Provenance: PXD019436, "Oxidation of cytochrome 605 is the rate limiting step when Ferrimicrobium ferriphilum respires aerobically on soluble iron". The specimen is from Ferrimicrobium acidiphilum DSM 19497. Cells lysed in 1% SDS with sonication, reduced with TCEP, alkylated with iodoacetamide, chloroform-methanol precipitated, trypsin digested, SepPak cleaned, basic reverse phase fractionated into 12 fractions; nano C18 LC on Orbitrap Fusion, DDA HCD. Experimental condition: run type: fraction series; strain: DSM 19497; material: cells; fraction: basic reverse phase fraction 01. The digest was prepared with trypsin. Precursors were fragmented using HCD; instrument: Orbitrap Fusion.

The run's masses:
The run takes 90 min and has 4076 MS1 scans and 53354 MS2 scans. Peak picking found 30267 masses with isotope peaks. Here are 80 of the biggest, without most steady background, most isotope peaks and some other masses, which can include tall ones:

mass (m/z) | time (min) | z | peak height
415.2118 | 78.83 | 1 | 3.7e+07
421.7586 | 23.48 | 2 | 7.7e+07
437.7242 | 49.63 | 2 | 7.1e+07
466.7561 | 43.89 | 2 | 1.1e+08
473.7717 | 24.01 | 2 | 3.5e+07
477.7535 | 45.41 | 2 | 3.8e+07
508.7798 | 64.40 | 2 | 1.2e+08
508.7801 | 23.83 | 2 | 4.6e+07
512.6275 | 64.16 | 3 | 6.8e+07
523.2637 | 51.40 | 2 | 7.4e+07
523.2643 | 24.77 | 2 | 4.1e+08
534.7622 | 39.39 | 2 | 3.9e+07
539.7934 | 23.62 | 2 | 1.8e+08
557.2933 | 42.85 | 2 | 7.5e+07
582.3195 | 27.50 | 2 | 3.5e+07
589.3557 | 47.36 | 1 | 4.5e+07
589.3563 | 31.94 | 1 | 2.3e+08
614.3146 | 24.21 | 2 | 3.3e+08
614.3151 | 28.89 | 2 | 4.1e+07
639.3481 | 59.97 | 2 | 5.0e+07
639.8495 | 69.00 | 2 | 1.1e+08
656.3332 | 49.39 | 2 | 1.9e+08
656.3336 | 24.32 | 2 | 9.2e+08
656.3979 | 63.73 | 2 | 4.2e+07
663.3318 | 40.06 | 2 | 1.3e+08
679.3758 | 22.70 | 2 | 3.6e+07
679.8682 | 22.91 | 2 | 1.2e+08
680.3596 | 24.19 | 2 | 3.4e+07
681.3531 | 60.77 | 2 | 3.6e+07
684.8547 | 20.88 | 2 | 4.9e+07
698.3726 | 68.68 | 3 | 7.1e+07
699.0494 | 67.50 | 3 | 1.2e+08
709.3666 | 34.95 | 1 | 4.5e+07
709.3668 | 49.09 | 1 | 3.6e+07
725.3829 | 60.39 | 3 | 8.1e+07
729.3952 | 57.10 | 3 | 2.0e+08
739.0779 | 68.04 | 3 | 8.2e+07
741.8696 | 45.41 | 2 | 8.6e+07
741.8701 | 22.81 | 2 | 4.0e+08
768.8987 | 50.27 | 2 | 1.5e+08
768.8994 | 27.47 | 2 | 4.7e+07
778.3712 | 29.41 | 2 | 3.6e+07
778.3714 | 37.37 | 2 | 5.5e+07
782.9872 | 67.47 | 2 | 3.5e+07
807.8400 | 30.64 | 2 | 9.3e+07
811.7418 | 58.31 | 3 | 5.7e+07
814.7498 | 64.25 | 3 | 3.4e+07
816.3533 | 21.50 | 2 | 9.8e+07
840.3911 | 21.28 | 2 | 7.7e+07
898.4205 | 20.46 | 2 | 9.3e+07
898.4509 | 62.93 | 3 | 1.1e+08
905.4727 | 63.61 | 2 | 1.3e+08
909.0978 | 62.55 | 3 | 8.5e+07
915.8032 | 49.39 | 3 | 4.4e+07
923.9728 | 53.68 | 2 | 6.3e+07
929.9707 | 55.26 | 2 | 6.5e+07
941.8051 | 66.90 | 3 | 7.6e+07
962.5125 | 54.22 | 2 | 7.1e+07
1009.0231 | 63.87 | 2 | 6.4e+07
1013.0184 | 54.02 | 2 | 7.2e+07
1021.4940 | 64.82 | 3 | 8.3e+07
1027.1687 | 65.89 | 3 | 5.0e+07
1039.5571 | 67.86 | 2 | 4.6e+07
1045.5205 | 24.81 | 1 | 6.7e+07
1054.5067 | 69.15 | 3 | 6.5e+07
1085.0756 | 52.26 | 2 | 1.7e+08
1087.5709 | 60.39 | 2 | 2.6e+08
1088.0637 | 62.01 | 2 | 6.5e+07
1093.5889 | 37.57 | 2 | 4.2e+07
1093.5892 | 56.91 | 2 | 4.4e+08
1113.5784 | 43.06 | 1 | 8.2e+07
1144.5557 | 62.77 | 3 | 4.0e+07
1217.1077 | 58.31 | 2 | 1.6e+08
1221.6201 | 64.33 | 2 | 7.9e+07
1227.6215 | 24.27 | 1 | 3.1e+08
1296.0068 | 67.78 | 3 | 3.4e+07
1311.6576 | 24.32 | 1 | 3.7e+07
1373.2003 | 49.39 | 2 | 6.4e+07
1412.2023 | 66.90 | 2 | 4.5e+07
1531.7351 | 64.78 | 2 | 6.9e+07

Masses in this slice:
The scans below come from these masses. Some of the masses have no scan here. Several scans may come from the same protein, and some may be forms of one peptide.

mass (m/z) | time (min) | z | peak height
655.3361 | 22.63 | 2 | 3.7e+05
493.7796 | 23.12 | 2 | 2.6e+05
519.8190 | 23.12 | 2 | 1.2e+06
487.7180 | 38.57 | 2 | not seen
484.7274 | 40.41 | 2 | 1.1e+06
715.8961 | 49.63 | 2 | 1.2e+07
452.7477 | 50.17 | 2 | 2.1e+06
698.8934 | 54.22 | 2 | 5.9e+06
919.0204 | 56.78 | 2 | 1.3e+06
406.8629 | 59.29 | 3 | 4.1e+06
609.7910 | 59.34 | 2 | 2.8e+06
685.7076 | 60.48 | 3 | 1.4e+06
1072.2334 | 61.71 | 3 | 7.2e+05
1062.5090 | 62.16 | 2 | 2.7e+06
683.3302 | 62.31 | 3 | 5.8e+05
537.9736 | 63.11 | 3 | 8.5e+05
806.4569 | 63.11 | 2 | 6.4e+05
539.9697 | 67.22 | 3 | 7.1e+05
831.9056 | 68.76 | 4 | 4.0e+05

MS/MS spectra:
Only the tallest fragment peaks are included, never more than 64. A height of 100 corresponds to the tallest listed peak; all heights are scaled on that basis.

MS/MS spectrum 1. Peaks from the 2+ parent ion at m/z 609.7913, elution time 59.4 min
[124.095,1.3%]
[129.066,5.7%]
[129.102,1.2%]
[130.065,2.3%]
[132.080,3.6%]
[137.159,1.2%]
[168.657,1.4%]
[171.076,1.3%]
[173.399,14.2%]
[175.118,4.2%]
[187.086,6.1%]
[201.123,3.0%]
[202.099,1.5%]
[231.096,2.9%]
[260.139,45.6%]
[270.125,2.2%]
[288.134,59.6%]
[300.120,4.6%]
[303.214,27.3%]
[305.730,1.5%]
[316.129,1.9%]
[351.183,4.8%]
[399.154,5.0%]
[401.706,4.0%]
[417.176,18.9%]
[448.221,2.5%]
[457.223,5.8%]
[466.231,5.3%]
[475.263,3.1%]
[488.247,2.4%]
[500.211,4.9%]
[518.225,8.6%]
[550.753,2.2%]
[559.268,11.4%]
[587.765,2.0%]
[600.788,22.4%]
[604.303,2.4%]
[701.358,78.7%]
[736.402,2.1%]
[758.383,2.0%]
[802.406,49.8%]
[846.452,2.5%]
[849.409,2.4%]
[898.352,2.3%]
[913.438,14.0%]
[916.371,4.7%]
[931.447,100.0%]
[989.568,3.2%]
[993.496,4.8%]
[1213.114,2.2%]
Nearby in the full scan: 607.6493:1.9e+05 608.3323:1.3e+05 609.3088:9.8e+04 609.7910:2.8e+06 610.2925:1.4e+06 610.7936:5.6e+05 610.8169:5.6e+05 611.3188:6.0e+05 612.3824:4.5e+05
Leading candidate: TWETPEGDKR
Reliability: 99%
From: Single-stranded DNA-binding protein (ssb, A0A0D8FW67)
Peak identities:
m/z 175.118: y1
m/z 231.096: internal ET
m/z 260.139: a2
m/z 270.125: b2-H2O
m/z 288.134: b2
m/z 303.214: y2
m/z 316.129: internal WE
m/z 351.183: y6 2+
m/z 399.154: internal PEGD
m/z 401.706: y7 2+
m/z 417.176: b3
m/z 457.223: y8-H2O 2+
m/z 466.231: y8 2+
m/z 475.263: y4
m/z 500.211: b4-H2O
m/z 518.225: b4
m/z 550.753: y9-NH3 2+
m/z 559.268: y9 2+
m/z 600.788: precursor-H2O 2+
m/z 604.303: y5
m/z 701.358: y6
m/z 802.406: y7
m/z 898.352: b8-H2O
m/z 913.438: y8-H2O
m/z 916.371: b8
m/z 931.447: y8

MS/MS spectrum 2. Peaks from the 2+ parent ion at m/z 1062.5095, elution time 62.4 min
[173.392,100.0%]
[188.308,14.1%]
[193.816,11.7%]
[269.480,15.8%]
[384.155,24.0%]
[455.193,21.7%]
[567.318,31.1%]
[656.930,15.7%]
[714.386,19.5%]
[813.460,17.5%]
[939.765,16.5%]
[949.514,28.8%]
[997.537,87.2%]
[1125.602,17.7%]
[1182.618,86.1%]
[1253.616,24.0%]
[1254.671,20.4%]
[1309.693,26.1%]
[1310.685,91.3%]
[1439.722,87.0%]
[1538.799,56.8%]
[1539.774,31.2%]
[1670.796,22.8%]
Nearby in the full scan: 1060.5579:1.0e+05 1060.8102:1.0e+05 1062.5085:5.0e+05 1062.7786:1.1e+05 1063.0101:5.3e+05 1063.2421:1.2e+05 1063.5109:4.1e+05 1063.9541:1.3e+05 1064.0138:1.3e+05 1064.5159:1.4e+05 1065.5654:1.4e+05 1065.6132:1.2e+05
Leading candidate: YGYAMVEGAGGAPSVFSYGLK
Reliability: 99%
From: Leucine-binding protein domain-containing protein (FEAC_09740, A0A0D8FYA6)
Peak identities:
m/z 384.155: b3
m/z 455.193: b4
m/z 567.318: y5
m/z 714.386: y6
m/z 813.460: y7
m/z 997.537: y9
m/z 1125.602: y11
m/z 1182.618: y12
m/z 1310.685: y14
m/z 1439.722: y15
m/z 1538.799: y16

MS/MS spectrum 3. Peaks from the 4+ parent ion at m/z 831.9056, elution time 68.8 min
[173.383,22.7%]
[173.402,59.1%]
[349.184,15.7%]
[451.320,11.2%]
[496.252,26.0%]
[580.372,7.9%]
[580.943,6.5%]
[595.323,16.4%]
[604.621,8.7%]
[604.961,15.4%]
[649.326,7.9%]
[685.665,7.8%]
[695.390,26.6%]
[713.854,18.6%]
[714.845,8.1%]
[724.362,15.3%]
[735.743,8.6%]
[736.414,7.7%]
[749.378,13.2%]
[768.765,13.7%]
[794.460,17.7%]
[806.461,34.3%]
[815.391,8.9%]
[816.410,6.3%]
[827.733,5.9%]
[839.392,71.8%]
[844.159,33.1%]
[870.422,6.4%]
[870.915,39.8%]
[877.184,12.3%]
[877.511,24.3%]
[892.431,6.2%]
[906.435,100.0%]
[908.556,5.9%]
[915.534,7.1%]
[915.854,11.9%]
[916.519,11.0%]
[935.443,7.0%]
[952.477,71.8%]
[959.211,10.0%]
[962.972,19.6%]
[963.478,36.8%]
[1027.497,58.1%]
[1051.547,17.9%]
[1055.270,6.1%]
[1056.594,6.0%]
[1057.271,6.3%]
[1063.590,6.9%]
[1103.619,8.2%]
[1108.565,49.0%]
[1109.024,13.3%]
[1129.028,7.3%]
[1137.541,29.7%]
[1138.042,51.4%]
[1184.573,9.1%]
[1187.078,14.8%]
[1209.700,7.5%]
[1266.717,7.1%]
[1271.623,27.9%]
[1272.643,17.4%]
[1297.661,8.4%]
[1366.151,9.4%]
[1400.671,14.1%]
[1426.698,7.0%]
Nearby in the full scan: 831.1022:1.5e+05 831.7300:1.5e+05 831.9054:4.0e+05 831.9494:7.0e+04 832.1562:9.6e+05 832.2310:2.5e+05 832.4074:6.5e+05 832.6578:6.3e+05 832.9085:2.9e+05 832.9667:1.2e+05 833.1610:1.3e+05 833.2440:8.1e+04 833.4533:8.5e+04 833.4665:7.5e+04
Leading candidate: IAHDTDRDFILEADQALEYGVIDEVFSSR
Reliability: 99%
From: ATP-dependent Clp protease proteolytic subunit (clpP, A0A0D8FXX7)
Peak identities:
m/z 349.184: y3
m/z 496.252: y4
m/z 580.943: b15 3+
m/z 595.323: y5
m/z 604.621: b16 3+
m/z 604.961: b16 3+ iso1
m/z 649.326: b11 2+
m/z 713.854: b12 2+
m/z 724.362: y6
m/z 749.378: b13 2+
m/z 839.392: y7
m/z 870.915: b15 2+
m/z 906.435: b16 2+
m/z 935.443: y8-NH3
m/z 952.477: y8
m/z 962.972: b17 2+
m/z 963.478: y25 3+
m/z 1027.497: b18 2+
m/z 1051.547: y9
m/z 1108.565: y10
m/z 1109.024: b19 2+
m/z 1129.028: b20-NH3 2+
m/z 1137.541: b20 2+
m/z 1138.042: b20 2+ iso1
m/z 1184.573: b10
m/z 1187.078: b21 2+
m/z 1271.623: y11
m/z 1297.661: b11
m/z 1400.671: y12
m/z 1426.698: b12

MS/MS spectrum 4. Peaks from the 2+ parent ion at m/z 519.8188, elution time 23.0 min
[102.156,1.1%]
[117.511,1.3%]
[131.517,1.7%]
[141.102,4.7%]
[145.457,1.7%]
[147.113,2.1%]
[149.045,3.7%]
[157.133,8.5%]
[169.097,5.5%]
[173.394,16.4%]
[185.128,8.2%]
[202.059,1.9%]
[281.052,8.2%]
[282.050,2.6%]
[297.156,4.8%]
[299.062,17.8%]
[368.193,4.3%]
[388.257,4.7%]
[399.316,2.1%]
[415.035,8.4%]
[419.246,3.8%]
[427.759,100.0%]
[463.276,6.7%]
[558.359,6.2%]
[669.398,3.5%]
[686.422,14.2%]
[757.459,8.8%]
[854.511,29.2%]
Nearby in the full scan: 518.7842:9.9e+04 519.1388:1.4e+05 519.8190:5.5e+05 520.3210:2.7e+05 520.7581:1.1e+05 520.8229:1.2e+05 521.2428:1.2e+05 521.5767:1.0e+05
Leading candidate: IAPAQAVLQK
Reliability: 99%
From: Leucine-binding protein domain-containing protein (FEAC_09740, A0A0D8FYA6)
Peak identities:
m/z 141.102: internal AP-CO
m/z 147.113: y1
m/z 157.133: a2
m/z 169.097: internal AP
m/z 185.128: b2
m/z 297.156: internal PAQ
m/z 368.193: internal APAQ
m/z 388.257: y3
m/z 419.246: y8-NH3 2+
m/z 427.759: y8 2+
m/z 463.276: y9 2+
m/z 558.359: y5
m/z 669.398: y6-NH3
m/z 686.422: y6
m/z 757.459: y7
m/z 854.511: y8

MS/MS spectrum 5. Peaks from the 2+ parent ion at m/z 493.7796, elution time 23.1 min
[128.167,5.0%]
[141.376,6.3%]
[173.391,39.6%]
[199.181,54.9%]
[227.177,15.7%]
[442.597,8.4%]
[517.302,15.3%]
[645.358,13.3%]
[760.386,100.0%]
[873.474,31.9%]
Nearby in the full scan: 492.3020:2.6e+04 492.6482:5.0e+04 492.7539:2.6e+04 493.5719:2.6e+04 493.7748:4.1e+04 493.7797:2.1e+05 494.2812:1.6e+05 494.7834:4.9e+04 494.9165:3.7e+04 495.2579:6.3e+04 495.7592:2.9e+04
Leading candidate: LLDQGELAK
Reliability: 99%
From: Exodeoxyribonuclease 7 large subunit (xseA, A0A0D8FT59)
Peak identities:
m/z 199.181: a2
m/z 227.177: b2
m/z 517.302: y5
m/z 645.358: y6
m/z 760.386: y7
m/z 873.474: y8

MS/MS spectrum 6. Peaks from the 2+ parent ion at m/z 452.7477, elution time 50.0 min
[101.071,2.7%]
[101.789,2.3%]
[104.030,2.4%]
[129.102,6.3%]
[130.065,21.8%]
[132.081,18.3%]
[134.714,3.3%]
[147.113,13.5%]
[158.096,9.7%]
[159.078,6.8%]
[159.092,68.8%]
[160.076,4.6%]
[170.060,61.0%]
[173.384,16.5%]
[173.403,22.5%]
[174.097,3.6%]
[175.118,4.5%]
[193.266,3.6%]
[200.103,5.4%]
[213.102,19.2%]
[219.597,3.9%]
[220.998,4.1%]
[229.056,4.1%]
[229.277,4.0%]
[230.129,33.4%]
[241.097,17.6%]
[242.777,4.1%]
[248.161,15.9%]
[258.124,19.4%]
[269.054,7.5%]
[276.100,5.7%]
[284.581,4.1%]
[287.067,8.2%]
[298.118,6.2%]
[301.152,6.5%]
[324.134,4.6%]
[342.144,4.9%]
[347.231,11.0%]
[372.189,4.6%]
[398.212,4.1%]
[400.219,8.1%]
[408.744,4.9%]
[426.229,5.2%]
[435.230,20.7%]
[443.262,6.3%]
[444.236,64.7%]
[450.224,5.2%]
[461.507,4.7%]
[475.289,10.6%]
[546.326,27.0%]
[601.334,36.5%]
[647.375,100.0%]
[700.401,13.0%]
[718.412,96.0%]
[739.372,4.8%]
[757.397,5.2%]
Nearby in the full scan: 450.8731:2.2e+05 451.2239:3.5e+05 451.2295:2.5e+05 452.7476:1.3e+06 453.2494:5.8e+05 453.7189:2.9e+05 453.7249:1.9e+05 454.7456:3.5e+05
Leading candidate: WATAQVTK
Reliability: 99%
From: Single-stranded DNA-binding protein (ssb, A0A0D8FW67)
Peak identities:
m/z 101.071: Q immonium
m/z 129.102: y1-H2O
m/z 147.113: y1
m/z 159.092: W immonium
m/z 200.103: internal AQ
m/z 230.129: a2
m/z 248.161: y2
m/z 258.124: b2
m/z 301.152: internal TAQ
m/z 347.231: y3
m/z 372.189: internal ATAQ
m/z 400.219: internal TAQV
m/z 444.236: precursor-NH3 2+
m/z 475.289: y4
m/z 546.326: y5
m/z 647.375: y6
m/z 700.401: y7-H2O
m/z 718.412: y7

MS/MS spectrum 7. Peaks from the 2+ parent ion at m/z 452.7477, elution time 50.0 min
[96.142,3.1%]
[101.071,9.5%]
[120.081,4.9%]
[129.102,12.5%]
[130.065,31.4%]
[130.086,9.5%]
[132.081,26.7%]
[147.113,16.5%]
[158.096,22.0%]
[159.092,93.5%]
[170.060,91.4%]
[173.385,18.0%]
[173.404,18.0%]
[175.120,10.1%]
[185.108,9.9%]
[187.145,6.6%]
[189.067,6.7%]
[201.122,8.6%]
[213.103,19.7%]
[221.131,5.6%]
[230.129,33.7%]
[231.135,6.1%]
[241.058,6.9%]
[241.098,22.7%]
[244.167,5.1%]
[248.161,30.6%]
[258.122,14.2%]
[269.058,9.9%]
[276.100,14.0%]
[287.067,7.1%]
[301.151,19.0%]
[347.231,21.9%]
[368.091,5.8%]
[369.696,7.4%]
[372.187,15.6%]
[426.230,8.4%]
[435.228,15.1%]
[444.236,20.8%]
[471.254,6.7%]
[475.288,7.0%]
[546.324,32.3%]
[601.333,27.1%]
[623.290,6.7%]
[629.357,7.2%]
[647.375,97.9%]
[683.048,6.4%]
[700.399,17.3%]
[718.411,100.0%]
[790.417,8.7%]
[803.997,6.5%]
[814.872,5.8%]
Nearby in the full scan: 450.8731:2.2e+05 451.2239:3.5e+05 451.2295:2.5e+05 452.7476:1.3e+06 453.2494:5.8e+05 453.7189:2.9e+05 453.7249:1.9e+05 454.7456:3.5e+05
Same precursor as scan 6 and at about the same time. The peaks in common include that scan's b2, y1, y2, y3, y4, y5, y6 and y7.
Leading candidate: WATAQVTK
Reliability: 99%
From: Single-stranded DNA-binding protein (ssb, A0A0D8FW67)
Peak identities:
m/z 101.071: Q immonium
m/z 129.102: y1-H2O
m/z 130.086: y1-NH3
m/z 147.113: y1
m/z 159.092: W immonium
m/z 201.122: internal VT
m/z 230.129: a2
m/z 231.135: y2-NH3
m/z 248.161: y2
m/z 258.122: b2
m/z 301.151: internal TAQ
m/z 347.231: y3
m/z 372.187: internal ATAQ
m/z 444.236: precursor-NH3 2+
m/z 475.288: y4
m/z 546.324: y5
m/z 629.357: y6-H2O
m/z 647.375: y6
m/z 700.399: y7-H2O
m/z 718.411: y7

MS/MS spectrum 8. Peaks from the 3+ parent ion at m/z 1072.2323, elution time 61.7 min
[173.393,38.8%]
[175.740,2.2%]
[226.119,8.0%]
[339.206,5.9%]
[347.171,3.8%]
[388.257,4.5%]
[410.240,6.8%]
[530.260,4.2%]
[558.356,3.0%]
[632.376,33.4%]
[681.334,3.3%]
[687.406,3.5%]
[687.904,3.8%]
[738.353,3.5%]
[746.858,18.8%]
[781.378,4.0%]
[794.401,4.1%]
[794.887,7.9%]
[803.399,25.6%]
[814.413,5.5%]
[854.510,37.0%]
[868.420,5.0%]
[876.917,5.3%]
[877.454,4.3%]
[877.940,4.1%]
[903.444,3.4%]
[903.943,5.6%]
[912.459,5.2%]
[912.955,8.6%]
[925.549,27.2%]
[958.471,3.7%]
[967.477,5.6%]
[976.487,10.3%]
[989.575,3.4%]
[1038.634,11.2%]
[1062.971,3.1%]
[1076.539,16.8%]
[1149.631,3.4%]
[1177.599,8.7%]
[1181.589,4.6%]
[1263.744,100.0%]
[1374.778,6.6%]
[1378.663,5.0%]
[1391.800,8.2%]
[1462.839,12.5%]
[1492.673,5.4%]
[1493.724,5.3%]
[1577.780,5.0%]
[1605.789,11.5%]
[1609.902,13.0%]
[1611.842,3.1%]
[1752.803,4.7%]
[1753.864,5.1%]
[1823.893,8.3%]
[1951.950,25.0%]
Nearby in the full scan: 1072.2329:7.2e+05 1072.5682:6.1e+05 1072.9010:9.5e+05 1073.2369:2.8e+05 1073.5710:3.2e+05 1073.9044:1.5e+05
Compared with scan 4, this peptide measures about 2176.05 Da heavier. Shared peaks include that scan's y3, y5 and y8.
Leading candidate: SERPTTAAYVTSNNIFAQPQIAPAQAVLQK
Reliability: 90%
From: Leucine-binding protein domain-containing protein (FEAC_09740, A0A0D8FYA6)
Peak identities:
m/z 226.119: internal QP
m/z 339.206: internal PQI
m/z 347.171: internal FAQ
m/z 388.257: y3
m/z 410.240: internal PQIA
m/z 530.260: b10-NH3 2+
m/z 558.356: y5
m/z 632.376: y12 2+
m/z 738.353: b14-NH3 2+
m/z 746.858: b14 2+
m/z 794.401: b15-H2O 2+
m/z 794.887: b15-NH3 2+
m/z 803.399: b15 2+
m/z 814.413: b8
m/z 854.510: y8
m/z 868.420: b16-NH3 2+
m/z 903.444: b17-H2O 2+
m/z 903.943: b17-NH3 2+
m/z 912.459: b17 2+
m/z 912.955: b17 2+ iso1
m/z 925.549: y9
m/z 967.477: b18-H2O 2+
m/z 976.487: b18 2+
m/z 1038.634: y10
m/z 1076.539: b10
m/z 1177.599: b11
m/z 1263.744: y12
m/z 1374.778: y13-NH3
m/z 1378.663: b13
m/z 1391.800: y13
m/z 1462.839: y14
m/z 1605.789: b15
m/z 1609.902: y15
m/z 1823.893: b17
m/z 1951.950: b18

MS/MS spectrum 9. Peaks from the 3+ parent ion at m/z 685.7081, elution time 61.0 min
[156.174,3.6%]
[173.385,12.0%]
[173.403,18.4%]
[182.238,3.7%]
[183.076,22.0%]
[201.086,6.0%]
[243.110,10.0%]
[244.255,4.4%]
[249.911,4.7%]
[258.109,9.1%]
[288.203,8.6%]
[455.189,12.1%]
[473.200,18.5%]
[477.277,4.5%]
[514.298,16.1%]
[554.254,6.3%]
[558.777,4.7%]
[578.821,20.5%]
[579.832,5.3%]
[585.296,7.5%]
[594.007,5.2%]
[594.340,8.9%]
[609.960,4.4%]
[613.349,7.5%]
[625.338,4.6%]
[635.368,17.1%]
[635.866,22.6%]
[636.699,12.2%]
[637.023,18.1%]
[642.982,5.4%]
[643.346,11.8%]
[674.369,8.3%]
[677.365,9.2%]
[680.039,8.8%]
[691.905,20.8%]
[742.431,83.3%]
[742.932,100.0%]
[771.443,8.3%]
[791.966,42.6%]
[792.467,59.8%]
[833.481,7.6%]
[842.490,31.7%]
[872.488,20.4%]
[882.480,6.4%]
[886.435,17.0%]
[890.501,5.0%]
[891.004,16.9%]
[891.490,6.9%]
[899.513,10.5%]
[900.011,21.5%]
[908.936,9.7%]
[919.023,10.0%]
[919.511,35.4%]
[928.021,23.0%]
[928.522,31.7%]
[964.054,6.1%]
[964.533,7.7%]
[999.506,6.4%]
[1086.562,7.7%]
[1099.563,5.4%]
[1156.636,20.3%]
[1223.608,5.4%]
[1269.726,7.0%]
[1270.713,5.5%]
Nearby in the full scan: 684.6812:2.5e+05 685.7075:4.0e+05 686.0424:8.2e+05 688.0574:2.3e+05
Leading candidate: (+42.01)-SAGNTVTLIGNLTKEPELR
Reliability: 99%
From: Single-stranded DNA-binding protein (ssb, A0A0D8FW67)
Peak identities:
m/z 183.076: b2-H2O
m/z 201.086: b2
m/z 243.110: internal AGN
m/z 258.109: b3
m/z 288.203: y2
m/z 455.189: b5-H2O
m/z 473.200: b5
m/z 514.298: y4
m/z 554.254: b6-H2O
m/z 578.821: y10 2+
m/z 625.338: y5-H2O
m/z 635.368: y11 2+
m/z 635.866: y11 2+ iso1
m/z 643.346: y5
m/z 680.039: precursor-NH3 3+
m/z 691.905: y12 2+
m/z 742.431: y13 2+
m/z 742.932: y13 2+ iso1
m/z 771.443: y6
m/z 791.966: y14 2+
m/z 792.467: y14 2+ iso1
m/z 833.481: y15-H2O 2+
m/z 842.490: y15 2+
m/z 872.488: y7
m/z 890.501: y16-H2O 2+
m/z 891.004: y16-NH3 2+
m/z 899.513: y16 2+
m/z 900.011: y16 2+ iso1
m/z 919.023: y17-H2O 2+
m/z 919.511: y17-NH3 2+
m/z 928.021: y17 2+
m/z 928.522: y17 2+ iso1
m/z 1156.636: y10
m/z 1269.726: y11

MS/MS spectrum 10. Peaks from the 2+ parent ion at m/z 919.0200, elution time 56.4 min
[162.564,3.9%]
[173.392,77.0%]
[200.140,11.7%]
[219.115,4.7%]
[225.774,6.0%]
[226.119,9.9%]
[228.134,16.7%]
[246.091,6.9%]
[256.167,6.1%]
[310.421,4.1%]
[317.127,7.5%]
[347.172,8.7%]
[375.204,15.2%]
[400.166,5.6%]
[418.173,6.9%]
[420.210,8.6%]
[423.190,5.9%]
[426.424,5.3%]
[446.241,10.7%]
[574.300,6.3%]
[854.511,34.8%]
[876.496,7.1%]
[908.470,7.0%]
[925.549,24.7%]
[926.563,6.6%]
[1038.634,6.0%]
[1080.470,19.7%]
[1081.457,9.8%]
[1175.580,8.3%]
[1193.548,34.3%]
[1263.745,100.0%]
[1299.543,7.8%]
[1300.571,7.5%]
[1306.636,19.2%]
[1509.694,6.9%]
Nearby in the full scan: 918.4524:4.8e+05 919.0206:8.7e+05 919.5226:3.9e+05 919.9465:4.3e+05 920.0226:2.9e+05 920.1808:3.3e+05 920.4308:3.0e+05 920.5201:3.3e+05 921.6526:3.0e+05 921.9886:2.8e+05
Compared with scan 8, the neutral mass is about 1377.65 Da lighter. Recurring here: that scan's y8, y9, y10 and y12. Moved by the same mass: that scan's b15 to 228.134 (b2 here), b17 to 446.241 (b4 here), b18 to 574.300 (b5 here).
Leading candidate: NIFAQPQIAPAQAVLQK
Reliability: 90%
From: Leucine-binding protein domain-containing protein (FEAC_09740, A0A0D8FYA6)
Peak identities:
m/z 200.140: a2
m/z 219.115: internal FA
m/z 226.119: internal QP
m/z 228.134: b2
m/z 347.172: internal FAQ
m/z 375.204: b3
m/z 446.241: b4
m/z 574.300: b5
m/z 854.511: y8
m/z 925.549: y9
m/z 1038.634: y10
m/z 1263.745: y12

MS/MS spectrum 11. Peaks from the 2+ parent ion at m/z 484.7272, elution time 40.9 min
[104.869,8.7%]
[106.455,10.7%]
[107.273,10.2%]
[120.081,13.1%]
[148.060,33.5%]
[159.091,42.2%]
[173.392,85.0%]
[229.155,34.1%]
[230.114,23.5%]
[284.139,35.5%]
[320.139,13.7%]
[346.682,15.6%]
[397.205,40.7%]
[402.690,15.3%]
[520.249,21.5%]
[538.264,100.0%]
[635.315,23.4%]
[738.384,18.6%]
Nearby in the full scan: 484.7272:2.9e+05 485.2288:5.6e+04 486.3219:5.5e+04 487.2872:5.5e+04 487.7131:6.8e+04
Leading candidate: no peptide assigned

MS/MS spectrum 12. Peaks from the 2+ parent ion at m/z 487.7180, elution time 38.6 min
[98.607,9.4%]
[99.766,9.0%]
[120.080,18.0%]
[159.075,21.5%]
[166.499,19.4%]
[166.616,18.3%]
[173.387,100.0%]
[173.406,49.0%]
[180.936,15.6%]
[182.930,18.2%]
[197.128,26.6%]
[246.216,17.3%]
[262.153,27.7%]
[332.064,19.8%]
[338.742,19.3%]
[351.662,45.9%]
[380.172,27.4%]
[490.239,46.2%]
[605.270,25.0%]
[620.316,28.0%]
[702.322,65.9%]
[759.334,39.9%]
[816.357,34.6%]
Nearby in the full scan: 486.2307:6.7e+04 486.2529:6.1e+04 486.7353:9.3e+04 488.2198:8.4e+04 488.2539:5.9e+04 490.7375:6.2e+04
Leading candidate: TGGGPDGGSGGR
Reliability: 90%
From: Single-stranded DNA-binding protein (ssb, A0A0D8FW67)
Peak identities:
m/z 159.075: b2
m/z 351.662: y8 2+
m/z 380.172: y9 2+
m/z 490.239: y6
m/z 605.270: y7
m/z 702.322: y8
m/z 759.334: y9
m/z 816.357: y10

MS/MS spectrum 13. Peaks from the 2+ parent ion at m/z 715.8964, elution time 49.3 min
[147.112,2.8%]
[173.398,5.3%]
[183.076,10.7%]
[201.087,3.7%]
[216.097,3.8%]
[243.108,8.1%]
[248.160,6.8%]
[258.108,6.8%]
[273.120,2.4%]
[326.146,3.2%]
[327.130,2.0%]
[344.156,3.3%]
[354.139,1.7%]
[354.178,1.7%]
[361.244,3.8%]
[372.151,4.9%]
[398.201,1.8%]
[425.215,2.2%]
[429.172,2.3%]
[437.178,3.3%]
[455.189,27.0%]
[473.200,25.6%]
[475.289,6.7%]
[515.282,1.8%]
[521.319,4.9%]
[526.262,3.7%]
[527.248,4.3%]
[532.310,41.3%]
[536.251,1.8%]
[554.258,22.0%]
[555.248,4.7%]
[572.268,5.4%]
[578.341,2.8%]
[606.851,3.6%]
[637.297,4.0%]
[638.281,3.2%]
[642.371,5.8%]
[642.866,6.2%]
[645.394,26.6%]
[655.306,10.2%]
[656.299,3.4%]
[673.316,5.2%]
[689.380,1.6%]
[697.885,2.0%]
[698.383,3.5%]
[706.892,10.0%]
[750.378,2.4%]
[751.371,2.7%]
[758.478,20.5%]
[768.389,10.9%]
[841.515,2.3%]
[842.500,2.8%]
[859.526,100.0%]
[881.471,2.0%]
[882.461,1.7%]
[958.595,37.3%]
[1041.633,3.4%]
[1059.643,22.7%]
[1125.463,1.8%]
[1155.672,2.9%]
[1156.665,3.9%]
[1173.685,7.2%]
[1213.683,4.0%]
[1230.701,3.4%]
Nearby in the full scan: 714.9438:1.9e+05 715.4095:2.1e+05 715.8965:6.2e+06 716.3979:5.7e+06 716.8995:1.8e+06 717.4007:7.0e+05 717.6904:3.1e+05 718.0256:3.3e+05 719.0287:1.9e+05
Relative to scan 9, this peptide measures about 624.32 Da lighter. Recurring here: scan 9's b2, b3 and b5. Moved by the same mass: scan 9's y7 to 248.160 (y2 here), y10 to 532.310 (y5 here), y11 to 645.394 (y6 here).
Leading candidate: (+42.01)-SAGNTVTLIGNLTK
Reliability: 99%
From: Single-stranded DNA-binding protein (ssb, A0A0D8FW67)
Peak identities:
m/z 147.112: y1
m/z 183.076: b2-H2O
m/z 201.087: b2
m/z 216.097: internal NT
m/z 243.108: internal AGN
m/z 248.160: y2
m/z 258.108: b3
m/z 273.120: internal GNT
m/z 344.156: a4
m/z 354.139: b4-H2O
m/z 361.244: y3
m/z 372.151: b4
m/z 455.189: b5-H2O
m/z 473.200: b5
m/z 475.289: y4
m/z 515.282: y5-NH3
m/z 521.319: y10-H2O 2+
m/z 532.310: y5
m/z 554.258: b6-H2O
m/z 572.268: b6
m/z 578.341: y11-H2O 2+
m/z 606.851: y12-H2O 2+
m/z 642.371: y13-H2O 2+
m/z 642.866: y13-NH3 2+
m/z 645.394: y6
m/z 655.306: b7-H2O
m/z 673.316: b7
m/z 706.892: precursor-H2O 2+
m/z 758.478: y7
m/z 768.389: b8-H2O
m/z 841.515: y8-H2O
m/z 842.500: y8-NH3
m/z 859.526: y8
m/z 881.471: b9-H2O
m/z 882.461: b9-NH3
m/z 958.595: y9
m/z 1041.633: y10-H2O
m/z 1059.643: y10
m/z 1155.672: y11-H2O
m/z 1156.665: y11-NH3
m/z 1173.685: y11
m/z 1213.683: y12-NH3
m/z 1230.701: y12

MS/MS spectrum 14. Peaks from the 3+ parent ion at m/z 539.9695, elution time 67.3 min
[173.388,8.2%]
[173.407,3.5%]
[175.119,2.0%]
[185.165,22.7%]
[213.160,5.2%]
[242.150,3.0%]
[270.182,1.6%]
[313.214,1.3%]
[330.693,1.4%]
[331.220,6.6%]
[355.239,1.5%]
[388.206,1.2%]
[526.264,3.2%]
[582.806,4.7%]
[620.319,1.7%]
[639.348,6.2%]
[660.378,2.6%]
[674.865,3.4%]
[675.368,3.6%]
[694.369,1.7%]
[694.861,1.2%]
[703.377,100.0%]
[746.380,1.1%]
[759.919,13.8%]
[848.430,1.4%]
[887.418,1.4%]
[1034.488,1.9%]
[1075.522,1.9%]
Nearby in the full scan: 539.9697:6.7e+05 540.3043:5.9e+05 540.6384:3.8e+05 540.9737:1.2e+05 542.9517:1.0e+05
Leading candidate: VIGAILFEDTIDRR
Reliability: 99%
From: fructose-bisphosphate aldolase (fda1, A0A0D8FXD3)
Peak identities:
m/z 175.119: y1
m/z 185.165: a2
m/z 213.160: b2
m/z 242.150: internal IGA
m/z 270.182: b3
m/z 330.693: y5 2+
m/z 331.220: y2
m/z 388.206: y6 2+
m/z 526.264: y8 2+
m/z 582.806: y9 2+
m/z 639.348: y10 2+
m/z 660.378: y5
m/z 674.865: y11 2+
m/z 675.368: y11 2+ iso1
m/z 694.369: y12-H2O 2+
m/z 694.861: y12-NH3 2+
m/z 703.377: y12 2+
m/z 759.919: y13 2+
m/z 887.418: y7-NH3
m/z 1034.488: y8-NH3

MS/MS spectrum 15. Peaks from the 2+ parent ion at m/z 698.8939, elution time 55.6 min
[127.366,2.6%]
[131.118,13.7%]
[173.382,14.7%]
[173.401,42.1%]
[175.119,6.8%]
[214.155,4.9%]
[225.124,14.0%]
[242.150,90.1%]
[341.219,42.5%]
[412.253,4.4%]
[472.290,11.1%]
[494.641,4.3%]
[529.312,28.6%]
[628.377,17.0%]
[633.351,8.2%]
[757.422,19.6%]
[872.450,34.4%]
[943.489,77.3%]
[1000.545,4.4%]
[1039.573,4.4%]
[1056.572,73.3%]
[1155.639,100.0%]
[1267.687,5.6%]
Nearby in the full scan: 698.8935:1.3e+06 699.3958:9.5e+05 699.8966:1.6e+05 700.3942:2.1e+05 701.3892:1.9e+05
Leading candidate: IQVIADEVGPSLR
Reliability: 99%
From: Single-stranded DNA-binding protein (ssb, A0A0D8FW67)
Peak identities:
m/z 175.119: y1
m/z 214.155: a2
m/z 225.124: b2-NH3
m/z 242.150: b2
m/z 341.219: b3
m/z 412.253: internal QVIA
m/z 472.290: y4
m/z 529.312: y5
m/z 628.377: y6
m/z 633.351: y12-H2O 2+
m/z 757.422: y7
m/z 872.450: y8
m/z 943.489: y9
m/z 1056.572: y10
m/z 1155.639: y11

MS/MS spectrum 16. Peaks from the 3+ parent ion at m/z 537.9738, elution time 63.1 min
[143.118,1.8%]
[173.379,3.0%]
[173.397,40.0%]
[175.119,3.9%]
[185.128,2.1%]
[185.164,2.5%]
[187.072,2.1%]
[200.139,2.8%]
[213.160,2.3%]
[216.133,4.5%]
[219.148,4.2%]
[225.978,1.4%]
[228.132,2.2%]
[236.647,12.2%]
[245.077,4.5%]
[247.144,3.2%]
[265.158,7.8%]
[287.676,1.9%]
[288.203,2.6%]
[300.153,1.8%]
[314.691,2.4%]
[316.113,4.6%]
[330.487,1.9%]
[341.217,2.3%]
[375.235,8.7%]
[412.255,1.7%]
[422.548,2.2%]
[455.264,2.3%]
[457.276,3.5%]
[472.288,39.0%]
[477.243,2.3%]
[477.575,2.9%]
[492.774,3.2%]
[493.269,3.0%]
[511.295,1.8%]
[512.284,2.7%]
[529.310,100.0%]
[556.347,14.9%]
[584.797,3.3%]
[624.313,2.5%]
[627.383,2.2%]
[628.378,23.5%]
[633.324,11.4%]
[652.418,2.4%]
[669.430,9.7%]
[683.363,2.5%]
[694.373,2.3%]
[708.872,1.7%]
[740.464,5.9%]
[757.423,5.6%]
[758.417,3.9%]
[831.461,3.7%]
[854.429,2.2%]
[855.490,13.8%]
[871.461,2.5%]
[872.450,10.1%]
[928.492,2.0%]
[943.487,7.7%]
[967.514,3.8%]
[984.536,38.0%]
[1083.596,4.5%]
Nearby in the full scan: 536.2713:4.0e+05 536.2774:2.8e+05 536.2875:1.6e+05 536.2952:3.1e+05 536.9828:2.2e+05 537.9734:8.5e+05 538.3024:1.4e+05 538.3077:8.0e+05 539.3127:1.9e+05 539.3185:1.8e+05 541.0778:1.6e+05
Compared with scan 15, this peptide measures about 215.13 Da heavier. Shared peaks include that scan's y1, y4, y5, y6, y7, y8 and y9. Shifted by that mass: that scan's b2 to 457.276 (b4 here), b3 to 556.347 (b5 here).
Leading candidate: SKIQVIADEVGPSLR
Reliability: 99%
From: Single-stranded DNA-binding protein (ssb, A0A0D8FW67)
Peak identities:
m/z 175.119: y1
m/z 185.128: internal IA
m/z 185.164: internal VI-CO
m/z 187.072: internal AD
m/z 213.160: internal VI
m/z 216.133: b2
m/z 228.132: y4-NH3 2+
m/z 236.647: y4 2+
m/z 245.077: internal DE
m/z 265.158: y5 2+
m/z 288.203: y2
m/z 314.691: y6 2+
m/z 316.113: internal ADE
m/z 341.217: internal IQV
m/z 375.235: y3
m/z 412.255: internal QVIA
m/z 455.264: y4-NH3
m/z 457.276: b4
m/z 472.288: y4
m/z 492.774: b9 2+
m/z 511.295: y5-H2O
m/z 512.284: y5-NH3
m/z 529.310: y5
m/z 556.347: b5
m/z 628.378: y6
m/z 669.430: b6
m/z 740.464: b7
m/z 757.423: y7
m/z 854.429: y8-H2O
m/z 855.490: b8
m/z 872.450: y8
m/z 943.487: y9
m/z 967.514: b9-NH3
m/z 984.536: b9
m/z 1083.596: b10

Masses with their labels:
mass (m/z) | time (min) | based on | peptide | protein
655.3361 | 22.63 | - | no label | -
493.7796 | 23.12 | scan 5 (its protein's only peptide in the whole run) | LLDQGELAK | xseA (rests on one peptide)
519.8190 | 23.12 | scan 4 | IAPAQAVLQK | Leucine-binding protein domain-containing protein (A0A0D8FYA6)
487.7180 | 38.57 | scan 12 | TGGGPDGGSGGR | ssb
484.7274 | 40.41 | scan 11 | no label | -
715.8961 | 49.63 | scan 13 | (+42.01)-SAGNTVTLIGNLTK | ssb
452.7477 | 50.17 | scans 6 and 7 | WATAQVTK | ssb
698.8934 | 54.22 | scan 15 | IQVIADEVGPSLR | ssb
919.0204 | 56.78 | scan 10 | NIFAQPQIAPAQAVLQK | Leucine-binding protein domain-containing protein (A0A0D8FYA6)
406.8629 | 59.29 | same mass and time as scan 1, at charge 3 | TWETPEGDKR | ssb
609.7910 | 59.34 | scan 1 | TWETPEGDKR | ssb
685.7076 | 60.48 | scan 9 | (+42.01)-SAGNTVTLIGNLTKEPELR | ssb
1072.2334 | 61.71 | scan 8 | SERPTTAAYVTSNNIFAQPQIAPAQAVLQK | Leucine-binding protein domain-containing protein (A0A0D8FYA6)
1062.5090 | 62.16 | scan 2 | YGYAMVEGAGGAPSVFSYGLK | Leucine-binding protein domain-containing protein (A0A0D8FYA6)
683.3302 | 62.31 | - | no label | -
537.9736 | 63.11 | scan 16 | SKIQVIADEVGPSLR | ssb
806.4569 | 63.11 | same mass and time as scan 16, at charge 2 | SKIQVIADEVGPSLR | ssb
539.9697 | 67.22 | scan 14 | VIGAILFEDTIDRR | fda1
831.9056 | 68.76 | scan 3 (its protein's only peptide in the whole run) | IAHDTDRDFILEADQALEYGVIDEVFSSR | clpP (rests on one peptide)

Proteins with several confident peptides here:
- Scans 1, 6, 7, 9, 12, 13, 15 and 16: 7 peptides of Single-stranded DNA-binding protein (ssb, A0A0D8FW67). These scans cover residues 2-20, 86-118 and 123-134 of its 156 residues.
- Scans 2, 4, 8 and 10: 4 peptides of Leucine-binding protein domain-containing protein (FEAC_09740, A0A0D8FYA6). These scans cover residues 145-165 and 191-220 of its 428 residues.